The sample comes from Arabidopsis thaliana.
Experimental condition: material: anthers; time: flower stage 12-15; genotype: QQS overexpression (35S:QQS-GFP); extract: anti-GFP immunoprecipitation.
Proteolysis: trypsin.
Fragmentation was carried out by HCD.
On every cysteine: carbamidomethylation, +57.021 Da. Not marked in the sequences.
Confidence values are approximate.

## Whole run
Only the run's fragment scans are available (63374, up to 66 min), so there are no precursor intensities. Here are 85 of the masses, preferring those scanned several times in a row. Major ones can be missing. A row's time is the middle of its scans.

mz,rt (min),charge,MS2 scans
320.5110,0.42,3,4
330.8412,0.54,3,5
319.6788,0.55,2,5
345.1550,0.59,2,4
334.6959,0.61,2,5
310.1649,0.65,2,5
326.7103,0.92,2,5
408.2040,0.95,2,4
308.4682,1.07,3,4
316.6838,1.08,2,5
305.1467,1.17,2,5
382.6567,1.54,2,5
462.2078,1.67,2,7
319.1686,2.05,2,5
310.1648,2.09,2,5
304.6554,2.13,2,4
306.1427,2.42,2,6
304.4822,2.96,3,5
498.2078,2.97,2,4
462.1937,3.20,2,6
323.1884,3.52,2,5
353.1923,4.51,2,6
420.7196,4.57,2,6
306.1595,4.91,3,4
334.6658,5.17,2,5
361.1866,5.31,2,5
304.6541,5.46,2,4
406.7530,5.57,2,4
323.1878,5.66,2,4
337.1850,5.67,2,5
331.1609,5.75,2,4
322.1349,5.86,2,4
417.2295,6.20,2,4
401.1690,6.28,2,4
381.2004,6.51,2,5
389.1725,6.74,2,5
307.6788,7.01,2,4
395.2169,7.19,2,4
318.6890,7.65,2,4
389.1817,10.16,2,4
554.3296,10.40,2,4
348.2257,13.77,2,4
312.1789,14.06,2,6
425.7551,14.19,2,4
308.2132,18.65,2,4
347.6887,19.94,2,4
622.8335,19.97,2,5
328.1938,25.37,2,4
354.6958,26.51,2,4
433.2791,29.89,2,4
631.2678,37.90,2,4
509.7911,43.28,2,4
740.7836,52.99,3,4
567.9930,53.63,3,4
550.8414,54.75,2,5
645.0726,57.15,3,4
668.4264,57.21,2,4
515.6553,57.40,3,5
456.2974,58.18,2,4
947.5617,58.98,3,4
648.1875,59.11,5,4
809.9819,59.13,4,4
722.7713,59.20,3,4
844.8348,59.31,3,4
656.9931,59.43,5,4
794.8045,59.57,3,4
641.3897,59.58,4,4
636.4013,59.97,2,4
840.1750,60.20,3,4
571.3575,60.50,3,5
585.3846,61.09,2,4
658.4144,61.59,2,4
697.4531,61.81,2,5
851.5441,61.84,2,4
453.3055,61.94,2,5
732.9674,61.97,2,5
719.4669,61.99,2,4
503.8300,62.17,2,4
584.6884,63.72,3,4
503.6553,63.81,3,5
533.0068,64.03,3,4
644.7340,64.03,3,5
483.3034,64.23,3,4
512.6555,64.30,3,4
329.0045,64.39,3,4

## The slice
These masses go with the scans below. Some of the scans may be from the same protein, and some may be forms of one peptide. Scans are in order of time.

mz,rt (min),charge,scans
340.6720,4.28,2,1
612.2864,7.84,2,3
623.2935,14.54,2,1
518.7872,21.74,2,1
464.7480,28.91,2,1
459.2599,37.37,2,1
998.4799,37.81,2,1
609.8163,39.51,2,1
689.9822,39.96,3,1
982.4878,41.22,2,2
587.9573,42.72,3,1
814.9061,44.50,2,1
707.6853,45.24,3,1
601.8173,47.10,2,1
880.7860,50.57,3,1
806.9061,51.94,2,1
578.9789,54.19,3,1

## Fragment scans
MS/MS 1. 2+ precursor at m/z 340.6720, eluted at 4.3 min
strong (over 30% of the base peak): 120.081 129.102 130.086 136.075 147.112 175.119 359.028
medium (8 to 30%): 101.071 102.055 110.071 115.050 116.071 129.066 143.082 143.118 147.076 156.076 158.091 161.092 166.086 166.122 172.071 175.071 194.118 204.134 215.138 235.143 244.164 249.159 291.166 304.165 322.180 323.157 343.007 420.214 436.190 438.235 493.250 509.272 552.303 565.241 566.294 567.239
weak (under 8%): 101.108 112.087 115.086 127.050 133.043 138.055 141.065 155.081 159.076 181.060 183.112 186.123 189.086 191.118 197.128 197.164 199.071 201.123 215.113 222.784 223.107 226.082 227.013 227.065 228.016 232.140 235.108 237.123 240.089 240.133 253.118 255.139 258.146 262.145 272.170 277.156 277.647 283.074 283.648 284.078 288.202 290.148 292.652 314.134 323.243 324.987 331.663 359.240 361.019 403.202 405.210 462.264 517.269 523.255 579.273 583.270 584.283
Explained peaks:
101.108	imm. K
115.050	b2+
120.081	imm. F
129.102	y1-H2O+
130.086	y1-NH3+
147.112	y1+
172.071	b3+
186.123	y2-H2O+
204.134	y2+
255.139	y5++
283.648	y6++
291.166	y3+
331.663	precursor-H2O++
438.235	y4+
509.272	y5+
566.294	y6+
Suggested sequence: GGGAFSGK
Conf.: almost certain
Protein: S-adenosylmethionine synthase 3 (METK3, Q9SJL8) (or a close relative)

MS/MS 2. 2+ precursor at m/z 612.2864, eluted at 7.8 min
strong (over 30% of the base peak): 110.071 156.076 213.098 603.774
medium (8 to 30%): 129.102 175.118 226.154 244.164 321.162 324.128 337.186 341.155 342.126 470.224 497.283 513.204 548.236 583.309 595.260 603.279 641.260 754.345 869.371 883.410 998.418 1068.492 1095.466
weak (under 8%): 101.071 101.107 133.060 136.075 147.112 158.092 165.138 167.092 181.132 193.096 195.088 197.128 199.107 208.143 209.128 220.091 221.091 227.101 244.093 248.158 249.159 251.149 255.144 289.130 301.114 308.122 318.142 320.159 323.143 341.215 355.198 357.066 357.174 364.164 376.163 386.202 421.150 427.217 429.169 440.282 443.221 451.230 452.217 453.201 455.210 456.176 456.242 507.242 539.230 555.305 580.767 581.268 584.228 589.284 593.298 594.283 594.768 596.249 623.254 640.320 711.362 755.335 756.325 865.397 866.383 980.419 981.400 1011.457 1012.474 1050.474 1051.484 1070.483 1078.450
Explained peaks:
101.071	imm. Q
101.107	a1+
110.071	imm. H
156.076	y1+
195.088	y2-H2O+
199.107	int PE-CO
208.143	b2-H2O+
209.128	b2-NH3+
213.098	y2+
226.154	b2+
227.101	int PE
244.093	int DQ
301.114	int GDQ
323.143	y3-H2O+
324.128	y3-NH3+
337.186	b3-H2O+
341.155	y3+
342.126	int PED
355.198	b3+
357.174	int DIGA
452.217	b4-H2O+
453.201	b4-NH3+
455.210	int PEDI
456.176	y4+
470.224	b4+
513.204	y5+
539.230	y11-H2O++
548.236	y11++
583.309	b5+
603.279	precursor-H2O++
603.774	precursor-NH3++
623.254	y7-H2O+
640.320	b6+
641.260	y7+
711.362	b7+
754.345	y8+
865.397	b9-H2O+
866.383	b9-NH3+
869.371	y9+
883.410	b9+
981.400	y10-NH3+
998.418	y10+
1011.457	b10+
1050.474	b11-H2O+
1068.492	b11+
1078.450	y11-NH3+
1095.466	y11+
Suggested sequence: KPEDIGAGDQGH
Conf.: almost certain
Protein: S-adenosylmethionine synthase 3 (METK3, Q9SJL8)

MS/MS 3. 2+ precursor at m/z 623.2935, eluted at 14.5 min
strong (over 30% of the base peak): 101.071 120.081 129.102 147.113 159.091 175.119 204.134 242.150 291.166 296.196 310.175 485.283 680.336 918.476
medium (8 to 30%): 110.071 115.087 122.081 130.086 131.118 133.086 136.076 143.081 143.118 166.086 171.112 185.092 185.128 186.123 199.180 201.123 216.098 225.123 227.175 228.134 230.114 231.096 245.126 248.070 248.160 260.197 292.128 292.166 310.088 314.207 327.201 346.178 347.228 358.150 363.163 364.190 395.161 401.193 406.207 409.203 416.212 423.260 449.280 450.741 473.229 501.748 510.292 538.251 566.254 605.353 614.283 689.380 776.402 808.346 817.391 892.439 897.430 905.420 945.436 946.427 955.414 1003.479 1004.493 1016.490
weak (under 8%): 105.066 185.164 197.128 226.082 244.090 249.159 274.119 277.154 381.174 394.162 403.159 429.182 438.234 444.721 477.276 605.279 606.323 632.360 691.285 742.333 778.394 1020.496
Relative to scan 1, the neutral mass is about 565.24 Da heavier. Shared peaks include scan 1's y1+, y2+, y3+ and y4+.
Explained peaks:
110.071	imm. H
120.081	imm. F
129.102	y1-H2O+
130.086	y1-NH3+
147.113	y1+
159.091	imm. W
186.123	y2-H2O+
204.134	y2+
274.119	int FSG-H2O
291.166	y3+
292.128	int FSG
358.150	b4+
363.163	int GAFS
401.193	a5+
409.203	y9++
429.182	b5+
438.234	y4+
444.721	y10++
473.229	y11++
538.251	a6+
566.254	b6+
614.283	precursor-H2O++
680.336	y8+
808.346	b10+
817.391	y9+
955.414	b11+
Suggested sequence: GGWGAHGGGAFSGK
Conf.: almost certain
Protein: S-adenosylmethionine synthase 3 (METK3, Q9SJL8) (or a close relative)

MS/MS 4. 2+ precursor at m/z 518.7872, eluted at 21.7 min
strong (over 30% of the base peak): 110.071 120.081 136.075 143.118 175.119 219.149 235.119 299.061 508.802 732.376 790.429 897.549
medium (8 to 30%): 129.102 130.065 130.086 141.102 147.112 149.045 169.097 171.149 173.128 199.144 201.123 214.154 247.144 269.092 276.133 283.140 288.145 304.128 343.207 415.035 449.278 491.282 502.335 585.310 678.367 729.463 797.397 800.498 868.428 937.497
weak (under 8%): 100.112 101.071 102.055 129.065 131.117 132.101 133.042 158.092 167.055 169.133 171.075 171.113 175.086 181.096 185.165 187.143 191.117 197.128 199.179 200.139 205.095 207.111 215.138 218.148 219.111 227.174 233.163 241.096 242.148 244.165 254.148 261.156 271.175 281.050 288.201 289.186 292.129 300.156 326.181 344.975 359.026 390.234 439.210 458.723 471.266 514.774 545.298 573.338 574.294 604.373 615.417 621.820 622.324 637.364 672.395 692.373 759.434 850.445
Explained peaks:
102.055	imm. E
120.081	imm. F
129.102	y1-H2O+
130.086	y1-NH3+
147.112	y1+
200.139	y2-H2O+
201.123	y2-NH3+
218.148	y2+
219.149	a2+
247.144	b2+
271.175	y3-H2O+
289.186	y3+
300.156	int GEI
390.234	y4+
491.282	y5+
790.429	y8+
937.497	y9+
Suggested sequence: VFGEITTAAK
Conf.: almost certain
Protein: S-adenosylmethionine synthase 3 (METK3, Q9SJL8)

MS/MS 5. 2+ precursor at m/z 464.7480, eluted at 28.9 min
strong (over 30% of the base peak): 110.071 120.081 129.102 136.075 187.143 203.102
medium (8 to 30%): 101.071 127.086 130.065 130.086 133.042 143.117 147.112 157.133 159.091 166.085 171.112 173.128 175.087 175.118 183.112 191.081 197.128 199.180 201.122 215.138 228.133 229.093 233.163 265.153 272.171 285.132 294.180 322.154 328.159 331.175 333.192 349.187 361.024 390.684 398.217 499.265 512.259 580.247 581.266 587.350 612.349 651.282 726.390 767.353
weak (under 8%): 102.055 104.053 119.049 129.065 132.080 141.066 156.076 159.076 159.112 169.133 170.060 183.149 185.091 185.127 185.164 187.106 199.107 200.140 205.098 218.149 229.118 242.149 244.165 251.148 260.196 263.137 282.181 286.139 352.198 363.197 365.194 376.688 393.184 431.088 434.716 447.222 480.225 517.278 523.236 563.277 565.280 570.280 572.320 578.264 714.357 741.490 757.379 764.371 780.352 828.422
Explained peaks: nothing assigned
Suggested sequence: none found

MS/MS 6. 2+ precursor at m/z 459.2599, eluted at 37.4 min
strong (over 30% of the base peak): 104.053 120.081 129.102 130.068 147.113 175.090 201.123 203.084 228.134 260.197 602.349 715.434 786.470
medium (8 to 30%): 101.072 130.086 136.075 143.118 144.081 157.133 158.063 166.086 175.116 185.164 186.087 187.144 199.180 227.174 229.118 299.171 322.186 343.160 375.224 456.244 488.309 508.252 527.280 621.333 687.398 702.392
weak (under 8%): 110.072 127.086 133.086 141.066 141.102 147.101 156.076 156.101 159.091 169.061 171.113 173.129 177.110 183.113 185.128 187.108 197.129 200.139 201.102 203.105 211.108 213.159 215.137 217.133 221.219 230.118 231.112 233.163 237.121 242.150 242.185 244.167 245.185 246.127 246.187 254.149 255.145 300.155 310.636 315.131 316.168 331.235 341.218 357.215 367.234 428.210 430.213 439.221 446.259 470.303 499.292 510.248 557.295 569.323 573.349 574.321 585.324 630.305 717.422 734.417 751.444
Explained peaks:
104.053	imm. M
129.102	y1-H2O+
130.086	y1-NH3+
147.113	y1+
157.133	int AI-CO
175.090	a2+
185.128	int AI
200.139	int IN-CO
201.123	int LD-CO
203.084	b2+
228.134	int IN
229.118	int LD
242.185	y2-H2O+
260.197	y2+
299.171	int AIN
316.168	b3+
341.218	int INL
343.160	int NLD
357.215	y3-H2O+
375.224	y3+
430.213	b4+
456.244	int INLD
488.309	y4+
585.324	y5-NH3+
602.349	y5+
715.434	y6+
786.470	y7+
Suggested sequence: MAINLDLK
Conf.: almost certain
Protein: S-adenosylmethionine synthase 3 (METK3, Q9SJL8)

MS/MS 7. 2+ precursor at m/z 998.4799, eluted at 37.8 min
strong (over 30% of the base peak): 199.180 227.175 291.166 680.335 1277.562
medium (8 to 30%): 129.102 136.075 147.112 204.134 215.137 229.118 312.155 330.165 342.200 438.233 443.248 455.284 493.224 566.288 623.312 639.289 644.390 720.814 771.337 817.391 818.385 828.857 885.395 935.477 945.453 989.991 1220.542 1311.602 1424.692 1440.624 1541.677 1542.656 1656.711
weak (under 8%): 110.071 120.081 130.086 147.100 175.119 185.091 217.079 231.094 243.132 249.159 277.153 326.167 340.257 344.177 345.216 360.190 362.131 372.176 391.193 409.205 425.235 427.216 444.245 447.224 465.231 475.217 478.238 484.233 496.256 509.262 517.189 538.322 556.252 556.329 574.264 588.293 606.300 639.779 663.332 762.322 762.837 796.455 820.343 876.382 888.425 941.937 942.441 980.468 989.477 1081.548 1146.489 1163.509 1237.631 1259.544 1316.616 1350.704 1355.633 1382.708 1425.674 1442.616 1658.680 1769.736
Against scan 3, this peptide measures about 750.37 Da heavier. The peaks in common include that scan's y1+, y2+, y3+, y4+, y8+ and y9+. Moved by the same mass: that scan's b6+ to 1316.616 (b12+ here).
Explained peaks:
110.071	imm. H
120.081	imm. F
129.102	y1-H2O+
130.086	y1-NH3+
136.075	imm. Y
147.112	y1+
199.180	a2+
204.134	y2+
217.079	int DT
227.175	b2+
229.118	int ID
291.166	y3+
312.155	int IDT-H2O
330.165	int IDT
340.257	b3+
342.200	int IID
438.233	y4+
443.248	int IIDT
455.284	b4+
493.224	int IDTY
509.262	y5+
538.322	b5-H2O+
556.329	b5+
566.288	y6+
623.312	y7+
639.289	y14++
680.335	y8+
720.814	y15++
762.837	y16-NH3++
771.337	y16++
817.391	y9+
820.343	y17-NH3++
828.857	y17++
876.382	y18-H2O++
885.395	y18++
888.425	y10+
941.937	y19++
942.441	y19++ iso1
945.453	y11+
989.477	precursor-H2O++
1146.489	y12-NH3+
1163.509	y12+
1220.542	y13+
1259.544	y14-H2O+
1277.562	y14+
1316.616	b12+
1355.633	b13-H2O+
1440.624	y15+
1541.677	y16+
1656.711	y17+
Suggested sequence: IIIDTYGGW(+31.99)GAHGGGAFSGK
Conf.: highly likely
Protein: S-adenosylmethionine synthase 3 (METK3, Q9SJL8) (or a close relative)

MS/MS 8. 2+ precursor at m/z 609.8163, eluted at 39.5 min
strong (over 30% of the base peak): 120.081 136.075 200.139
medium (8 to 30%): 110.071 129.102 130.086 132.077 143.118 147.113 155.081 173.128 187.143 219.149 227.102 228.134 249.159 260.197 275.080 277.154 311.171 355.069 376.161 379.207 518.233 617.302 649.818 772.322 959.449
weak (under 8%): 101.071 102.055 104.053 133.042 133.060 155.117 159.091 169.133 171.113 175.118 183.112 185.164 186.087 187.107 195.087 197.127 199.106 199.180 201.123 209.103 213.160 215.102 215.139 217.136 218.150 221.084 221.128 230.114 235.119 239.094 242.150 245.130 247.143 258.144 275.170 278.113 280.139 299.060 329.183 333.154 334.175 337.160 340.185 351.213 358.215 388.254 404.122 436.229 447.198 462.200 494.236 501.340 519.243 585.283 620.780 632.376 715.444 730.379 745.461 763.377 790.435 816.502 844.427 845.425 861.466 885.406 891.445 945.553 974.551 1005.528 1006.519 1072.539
Explained peaks: nothing assigned
Suggested sequence: none found

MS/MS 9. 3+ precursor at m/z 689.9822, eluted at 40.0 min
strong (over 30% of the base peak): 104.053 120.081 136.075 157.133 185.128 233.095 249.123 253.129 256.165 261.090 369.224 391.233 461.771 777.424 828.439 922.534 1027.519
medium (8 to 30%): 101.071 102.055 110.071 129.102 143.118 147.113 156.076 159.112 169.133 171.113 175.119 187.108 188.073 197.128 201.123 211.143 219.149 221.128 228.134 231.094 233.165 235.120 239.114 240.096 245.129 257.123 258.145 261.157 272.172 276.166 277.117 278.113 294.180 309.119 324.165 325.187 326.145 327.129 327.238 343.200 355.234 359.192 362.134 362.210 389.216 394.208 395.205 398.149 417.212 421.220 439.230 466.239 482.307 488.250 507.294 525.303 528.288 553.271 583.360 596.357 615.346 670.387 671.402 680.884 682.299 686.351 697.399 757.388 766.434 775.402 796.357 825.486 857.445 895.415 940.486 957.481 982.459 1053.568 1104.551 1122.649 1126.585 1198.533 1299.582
Explained peaks:
102.055	imm. E
104.053	imm. M
110.071	imm. H
120.081	imm. F
129.102	y1-H2O+
147.113	y1+
233.095	a2+
261.090	b2+
359.192	y3+
362.134	b3+
553.271	y5+
796.357	y7+
982.459	y9+
1198.533	y11+
1299.582	y12+
Suggested sequence: METFLFTSESVNEGHPDK
Conf.: highly likely
Protein: S-adenosylmethionine synthase 3 (METK3, Q9SJL8) (or a close relative)
Looks chimeric with: QQSLPPIPLETR/2 at m/z 689.89, with y1+ 175.119, b2+ 257.123, y2+ 276.166, y5+ 615.346, y7+ 825.486, y8+ 922.534, y10+ 1122.649

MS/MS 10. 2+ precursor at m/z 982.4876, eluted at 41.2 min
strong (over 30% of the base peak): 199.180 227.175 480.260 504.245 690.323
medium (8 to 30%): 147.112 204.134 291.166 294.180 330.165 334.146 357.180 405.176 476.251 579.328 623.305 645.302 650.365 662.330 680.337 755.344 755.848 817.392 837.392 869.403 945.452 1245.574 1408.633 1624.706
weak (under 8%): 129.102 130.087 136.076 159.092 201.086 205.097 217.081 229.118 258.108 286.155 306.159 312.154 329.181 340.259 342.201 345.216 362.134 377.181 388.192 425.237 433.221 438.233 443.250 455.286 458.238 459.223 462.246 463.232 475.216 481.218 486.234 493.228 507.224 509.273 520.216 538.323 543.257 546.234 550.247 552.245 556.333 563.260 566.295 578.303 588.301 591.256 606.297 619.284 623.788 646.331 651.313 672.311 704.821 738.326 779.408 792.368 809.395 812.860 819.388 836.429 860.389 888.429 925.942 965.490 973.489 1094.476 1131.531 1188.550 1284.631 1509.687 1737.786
Compared with scan 7, the neutral mass is about 31.98 Da lighter. The peaks in common include scan 7's y3+, y4+, y5+, y6+, y8+, y9+, y10+ and y11+. Moved by the same mass: that scan's b12+ to 1284.631, y12+ to 1131.531, y13+ to 1188.550, y14+ to 1245.574, y15+ to 1408.633.
Explained peaks:
129.102	y1-H2O+
130.087	y1-NH3+
136.076	imm. Y
147.112	y1+
159.092	imm. W
199.180	a2+
204.134	y2+
217.081	int DT
227.175	b2+
229.118	int ID
291.166	y3+
312.154	int IDT-H2O
330.165	int IDT
340.259	b3+
342.201	int IID
438.233	y4+
443.250	int IIDT
455.286	b4+
493.228	int IDTY
509.273	y5+
538.323	b5-H2O+
556.333	b5+
566.295	y6+
662.330	y8-H2O+
680.337	y8+
704.821	y15++
755.344	y16++
755.848	y16++ iso1
812.860	y17++
817.392	y9+
860.389	y18-H2O++
869.403	y18++
888.429	y10+
925.942	y19++
945.452	y11+
973.489	precursor-H2O++
1131.531	y12+
1188.550	y13+
1245.574	y14+
1284.631	b12+
1408.633	y15+
1509.687	y16+
1624.706	y17+
1737.786	y18+
Suggested sequence: IIIDTYGGWGAHGGGAFSGK
Conf.: almost certain
Protein: S-adenosylmethionine synthase 3 (METK3, Q9SJL8) (or a close relative)

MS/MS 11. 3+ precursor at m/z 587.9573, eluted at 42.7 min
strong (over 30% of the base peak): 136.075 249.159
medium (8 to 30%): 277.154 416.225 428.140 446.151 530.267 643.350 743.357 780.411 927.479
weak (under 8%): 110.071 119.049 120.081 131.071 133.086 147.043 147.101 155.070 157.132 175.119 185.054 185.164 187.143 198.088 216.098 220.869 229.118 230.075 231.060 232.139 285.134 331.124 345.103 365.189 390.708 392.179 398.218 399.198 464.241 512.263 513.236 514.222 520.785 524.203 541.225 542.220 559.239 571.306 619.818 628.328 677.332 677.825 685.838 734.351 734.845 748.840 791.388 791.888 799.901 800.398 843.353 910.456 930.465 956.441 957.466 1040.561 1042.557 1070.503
Explained peaks:
110.071	imm. H
120.081	imm. F
136.075	imm. Y
175.119	y1+
198.088	int NT-H2O
216.098	int NT
229.118	int LD
230.075	int DN
231.060	int DD
232.139	y2+
249.159	a2+
277.154	b2+
285.134	int FH
331.124	int DNT
345.103	int DDN
390.708	y7++
392.179	b3+
398.218	y4-H2O+
399.198	y4-NH3+
416.225	y4+
446.151	int DDNT
464.241	y8++
512.263	y5-H2O+
513.236	y5-NH3+
520.785	y9++
530.267	y5+
571.306	y10++
619.818	y11-NH3++
628.328	y11++
643.350	y6+
677.332	y12-NH3++
685.838	y12++
734.351	y13-H2O++
734.845	y13-NH3++
743.357	y13++
780.411	y7+
791.388	y14-NH3++
791.888	y14-NH3++ iso1
799.901	y14++
800.398	y14++ iso1
910.456	y8-NH3+
927.479	y8+
1040.561	y9+
Suggested sequence: YLDDNTIFHLNPSGR
Conf.: almost certain
Protein: S-adenosylmethionine synthase 3 (METK3, Q9SJL8)

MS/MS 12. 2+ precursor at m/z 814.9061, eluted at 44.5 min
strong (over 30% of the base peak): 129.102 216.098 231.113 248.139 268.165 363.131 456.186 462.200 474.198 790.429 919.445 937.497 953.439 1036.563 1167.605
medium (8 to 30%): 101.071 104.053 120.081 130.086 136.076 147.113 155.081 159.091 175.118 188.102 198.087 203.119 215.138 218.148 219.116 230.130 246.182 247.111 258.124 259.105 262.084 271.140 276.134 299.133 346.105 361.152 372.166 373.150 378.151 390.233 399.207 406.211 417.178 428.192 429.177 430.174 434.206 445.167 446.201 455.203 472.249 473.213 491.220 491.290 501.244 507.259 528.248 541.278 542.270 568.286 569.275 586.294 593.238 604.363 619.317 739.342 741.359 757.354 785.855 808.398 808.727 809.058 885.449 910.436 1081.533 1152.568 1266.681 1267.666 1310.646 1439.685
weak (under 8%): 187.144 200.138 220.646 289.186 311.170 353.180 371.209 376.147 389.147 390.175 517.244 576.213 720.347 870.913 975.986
Relative to scan 4, the neutral mass is about 592.24 Da heavier. Shared peaks include that scan's y1+, y2+, y3+, y4+, y8+ and y9+.
Explained peaks:
104.053	imm. M
120.081	imm. F
129.102	y1-H2O+
130.086	y1-NH3+
147.113	y1+
188.102	a2+
198.087	b2-H2O+
200.138	y2-H2O+
216.098	b2+
218.148	y2+
289.186	y3+
299.133	b3-CH4SO+
346.105	b3-NH3+
361.152	int NM(+15.99)V
363.131	b3+
378.151	int M(+15.99)VM
390.233	y4+
434.206	a4+
462.200	b4+
576.213	b5-NH3+
593.238	b5+
604.363	y6+
790.429	y8+
937.497	y9+
1036.563	y10+
1167.605	y11+
1266.681	y12+
Suggested sequence: TNM(+15.99)VMVFGEITTAAK
Conf.: almost certain
Protein: S-adenosylmethionine synthase 3 (METK3, Q9SJL8)

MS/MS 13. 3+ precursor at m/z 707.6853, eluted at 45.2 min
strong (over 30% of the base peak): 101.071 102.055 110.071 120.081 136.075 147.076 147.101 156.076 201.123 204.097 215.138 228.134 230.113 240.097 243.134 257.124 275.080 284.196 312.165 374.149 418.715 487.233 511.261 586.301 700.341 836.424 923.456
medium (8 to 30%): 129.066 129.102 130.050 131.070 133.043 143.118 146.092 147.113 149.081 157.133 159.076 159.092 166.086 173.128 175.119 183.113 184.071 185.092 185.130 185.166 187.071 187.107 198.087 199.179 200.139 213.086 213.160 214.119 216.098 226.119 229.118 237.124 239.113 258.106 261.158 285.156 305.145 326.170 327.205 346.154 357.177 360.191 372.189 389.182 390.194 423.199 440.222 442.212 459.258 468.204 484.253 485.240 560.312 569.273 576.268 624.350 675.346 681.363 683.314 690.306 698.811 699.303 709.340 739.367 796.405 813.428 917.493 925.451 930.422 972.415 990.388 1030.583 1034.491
Explained peaks:
101.071	imm. Q
102.055	imm. E
110.071	imm. H
133.043	a1+
156.076	y1+
257.124	int AQG
275.080	b2+
285.156	int QGV
312.165	y3+
326.170	int PDI
327.205	int NVL
346.154	a3+
357.177	int NIE
374.149	b3+
418.715	y8++
423.199	y4-NH3+
440.222	y4+
487.233	b4+
511.261	y5+
569.273	b5-NH3+
586.301	b5+
624.350	y6+
683.314	b6-NH3+
700.341	b6+
739.367	y7+
796.405	b7-NH3+
813.428	b7+
836.424	y8+
923.456	y9+
925.451	b8-NH3+
1034.491	y10-NH3+
Suggested sequence: CNVLVNIEQQSPDIAQGVH
Conf.: almost certain
Protein: S-adenosylmethionine synthase 3 (METK3, Q9SJL8)

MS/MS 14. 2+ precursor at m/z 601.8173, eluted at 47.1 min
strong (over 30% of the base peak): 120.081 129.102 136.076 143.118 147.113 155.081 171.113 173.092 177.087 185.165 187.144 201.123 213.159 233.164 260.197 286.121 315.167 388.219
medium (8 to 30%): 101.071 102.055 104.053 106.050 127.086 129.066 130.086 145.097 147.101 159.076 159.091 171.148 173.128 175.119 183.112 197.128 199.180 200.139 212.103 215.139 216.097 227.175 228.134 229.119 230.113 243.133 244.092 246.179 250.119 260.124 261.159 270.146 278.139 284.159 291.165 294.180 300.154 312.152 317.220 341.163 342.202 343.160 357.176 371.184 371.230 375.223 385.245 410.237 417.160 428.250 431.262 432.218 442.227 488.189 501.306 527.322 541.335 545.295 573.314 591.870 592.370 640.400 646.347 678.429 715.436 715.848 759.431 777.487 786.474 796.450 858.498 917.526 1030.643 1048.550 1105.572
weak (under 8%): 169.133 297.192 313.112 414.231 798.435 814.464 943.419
Against scan 6, this peptide measures about 285.11 Da heavier. The peaks in common include that scan's y1+, y2+, y3+, y6+ and y7+.
Explained peaks:
104.053	imm. M
127.086	a2+
129.102	y1-H2O+
130.086	y1-NH3+
147.113	y1+
155.081	b2+
260.197	y2+
286.121	b3+
375.223	y3+
417.160	b4+
715.436	y6+
786.474	y7+
1048.550	y9+
1105.572	y10+
Suggested sequence: PGMMAINLDLK
Conf.: almost certain
Protein: S-adenosylmethionine synthase 3 (METK3, Q9SJL8)

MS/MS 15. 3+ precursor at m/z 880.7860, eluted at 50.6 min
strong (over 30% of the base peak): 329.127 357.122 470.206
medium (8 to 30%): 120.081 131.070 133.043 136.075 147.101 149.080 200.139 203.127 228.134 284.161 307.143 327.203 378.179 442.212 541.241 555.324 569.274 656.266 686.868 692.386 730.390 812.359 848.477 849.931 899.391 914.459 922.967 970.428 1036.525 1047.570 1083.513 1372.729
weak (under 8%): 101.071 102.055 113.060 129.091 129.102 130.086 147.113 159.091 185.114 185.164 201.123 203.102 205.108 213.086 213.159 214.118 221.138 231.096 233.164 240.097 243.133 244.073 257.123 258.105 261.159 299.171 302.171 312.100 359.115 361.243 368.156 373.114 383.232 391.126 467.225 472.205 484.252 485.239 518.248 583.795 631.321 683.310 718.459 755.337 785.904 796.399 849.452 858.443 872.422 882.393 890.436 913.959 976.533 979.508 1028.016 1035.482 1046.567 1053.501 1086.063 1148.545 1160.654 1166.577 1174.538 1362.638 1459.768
Explained peaks:
101.071	imm. Q
102.055	imm. E
129.102	y1-H2O+
130.086	y1-NH3+
133.043	a1+
147.113	y1+
185.164	int VL-CO
200.139	int NI-CO
213.086	int PD
213.159	int VL
214.118	int VN
228.134	int NI
243.133	int IE
257.123	int QQ
327.203	int LVN
329.127	a3+
357.122	b3+
361.243	y3+
442.212	a4+
470.206	b4+
485.239	int NIEQ
555.324	y5+
569.274	b5+
683.310	b6+
686.868	y13++
692.386	y6+
730.390	y14++
785.904	y15-NH3++
796.399	b7+
848.477	y8+
849.931	y16-NH3++
858.443	y16++
913.959	y17-H2O++
914.459	y17-NH3++
922.967	y17++
976.533	y9+
979.508	y18++
1028.016	y19-NH3++
1035.482	b9-H2O+
1036.525	y19++
1047.570	y10+
1053.501	b9+
1086.063	y20++
1160.654	y11+
1372.729	y13+
1459.768	y14+
Suggested sequence: CN(-17.03)VLVNIEQQSPDIAQGVHGHLTK
Conf.: about even
Protein: S-adenosylmethionine synthase 3 (METK3, Q9SJL8), if the peptide is right

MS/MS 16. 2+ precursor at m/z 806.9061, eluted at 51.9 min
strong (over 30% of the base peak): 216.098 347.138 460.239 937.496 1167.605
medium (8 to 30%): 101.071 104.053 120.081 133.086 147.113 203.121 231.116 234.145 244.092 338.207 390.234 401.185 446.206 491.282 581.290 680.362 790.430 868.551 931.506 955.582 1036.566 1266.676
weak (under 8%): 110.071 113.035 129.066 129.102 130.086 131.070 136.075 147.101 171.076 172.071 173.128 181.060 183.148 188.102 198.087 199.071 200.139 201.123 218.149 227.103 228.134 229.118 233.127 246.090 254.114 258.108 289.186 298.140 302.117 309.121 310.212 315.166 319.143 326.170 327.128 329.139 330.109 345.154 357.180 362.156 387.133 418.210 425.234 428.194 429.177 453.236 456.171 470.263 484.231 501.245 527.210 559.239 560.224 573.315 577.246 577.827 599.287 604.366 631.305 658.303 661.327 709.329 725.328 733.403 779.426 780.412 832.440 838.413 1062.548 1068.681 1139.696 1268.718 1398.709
Against scan 12, this peptide measures about 16.00 Da lighter. The peaks in common include that scan's y3+, y4+, y6+, y8+, y9+, y10+, y11+ and y12+. Shifted by that mass: scan 12's b3+ to 347.138, b4+ to 446.206, b5+ to 577.246.
Explained peaks:
104.053	imm. M
120.081	imm. F
129.102	y1-H2O+
130.086	y1-NH3+
147.113	y1+
188.102	a2+
198.087	b2-H2O+
199.071	b2-NH3+
200.139	y2-H2O+
201.123	y2-NH3+
203.121	int MV-CO
216.098	b2+
218.149	y2+
231.116	int MV
246.090	int NM
289.186	y3+
319.143	a3+
330.109	b3-NH3+
347.138	b3+
362.156	int MVM
390.234	y4+
418.210	a4+
428.194	b4-H2O+
429.177	b4-NH3+
446.206	b4+
491.282	y5+
559.239	b5-H2O+
560.224	b5-NH3+
577.246	b5+
604.366	y6+
658.303	b6-H2O+
733.403	y7+
790.430	y8+
937.496	y9+
1036.566	y10+
1167.605	y11+
1266.676	y12+
Suggested sequence: TNMVMVFGEITTAAK
Conf.: almost certain
Protein: S-adenosylmethionine synthase 3 (METK3, Q9SJL8)

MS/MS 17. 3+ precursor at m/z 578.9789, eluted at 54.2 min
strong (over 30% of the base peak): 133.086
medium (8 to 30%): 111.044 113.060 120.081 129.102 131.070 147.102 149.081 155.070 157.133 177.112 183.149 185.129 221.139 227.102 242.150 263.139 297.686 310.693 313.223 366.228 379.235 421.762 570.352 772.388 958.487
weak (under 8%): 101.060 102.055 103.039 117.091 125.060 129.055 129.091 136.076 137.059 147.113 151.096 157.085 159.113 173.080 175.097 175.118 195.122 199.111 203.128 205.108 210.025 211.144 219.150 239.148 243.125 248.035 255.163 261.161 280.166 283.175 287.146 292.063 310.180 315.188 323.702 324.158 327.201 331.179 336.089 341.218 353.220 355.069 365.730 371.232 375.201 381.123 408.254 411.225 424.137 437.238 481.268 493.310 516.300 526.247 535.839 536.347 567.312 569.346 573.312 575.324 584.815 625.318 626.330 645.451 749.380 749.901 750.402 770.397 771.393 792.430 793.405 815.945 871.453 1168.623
Explained peaks:
102.055	imm. E
120.081	imm. F
129.102	y1-H2O+
136.076	imm. Y
147.113	y1+
157.133	a2+
185.129	b2+
242.150	b3+
310.180	y2+
313.223	a4+
324.158	int PEP
341.218	b4+
411.225	y3+
437.238	int PEPL
526.247	y4+
567.312	b6+
573.312	precursor-NH3+++
584.815	y10++
625.318	y5+
772.388	y6+
871.453	y7+
958.487	y8+
1168.623	y10+
Suggested sequence: AIGVPEPLSVFVDTYK
Conf.: highly likely
Protein: S-adenosylmethionine synthase 3 (METK3, Q9SJL8)

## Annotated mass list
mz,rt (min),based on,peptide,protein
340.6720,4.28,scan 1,GGGAFSGK,METK3 (or a close relative)
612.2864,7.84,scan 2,KPEDIGAGDQGH,METK3
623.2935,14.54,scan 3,GGWGAHGGGAFSGK,METK3 (or a close relative)
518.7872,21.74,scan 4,VFGEITTAAK,METK3
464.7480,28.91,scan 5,unlabelled,-
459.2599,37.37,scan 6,MAINLDLK,METK3
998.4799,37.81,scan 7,IIIDTYGGW(+31.99)GAHGGGAFSGK,METK3 (or a close relative)
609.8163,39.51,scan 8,unlabelled,-
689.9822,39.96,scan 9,METFLFTSESVNEGHPDK,METK3 (or a close relative)
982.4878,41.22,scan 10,IIIDTYGGWGAHGGGAFSGK,METK3 (or a close relative)
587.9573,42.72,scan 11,YLDDNTIFHLNPSGR,METK3
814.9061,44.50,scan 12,TNM(+15.99)VMVFGEITTAAK,METK3
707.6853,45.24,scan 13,CNVLVNIEQQSPDIAQGVH,METK3
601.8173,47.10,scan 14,PGMMAINLDLK,METK3
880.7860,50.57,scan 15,CN(-17.03)VLVNIEQQSPDIAQGVHGHLTK (only a guess),"METK3, if the peptide is right"
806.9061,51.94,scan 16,TNMVMVFGEITTAAK,METK3
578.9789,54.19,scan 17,AIGVPEPLSVFVDTYK,METK3

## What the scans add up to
- Scans 1, 2, 3, 4, 6, 7, 9, 10, 11, 12, 13, 14, 16 and 17: 12 peptides of S-adenosylmethionine synthase 3 (METK3, Q9SJL8). These scans cover residues 1-18, 48-62, 90-108, 114-125, 223-237, 254-273, 309-324 and 345-355 of its 390 residues. 4 of the peptides could also come from a close relative. Scan 15 may belong here too.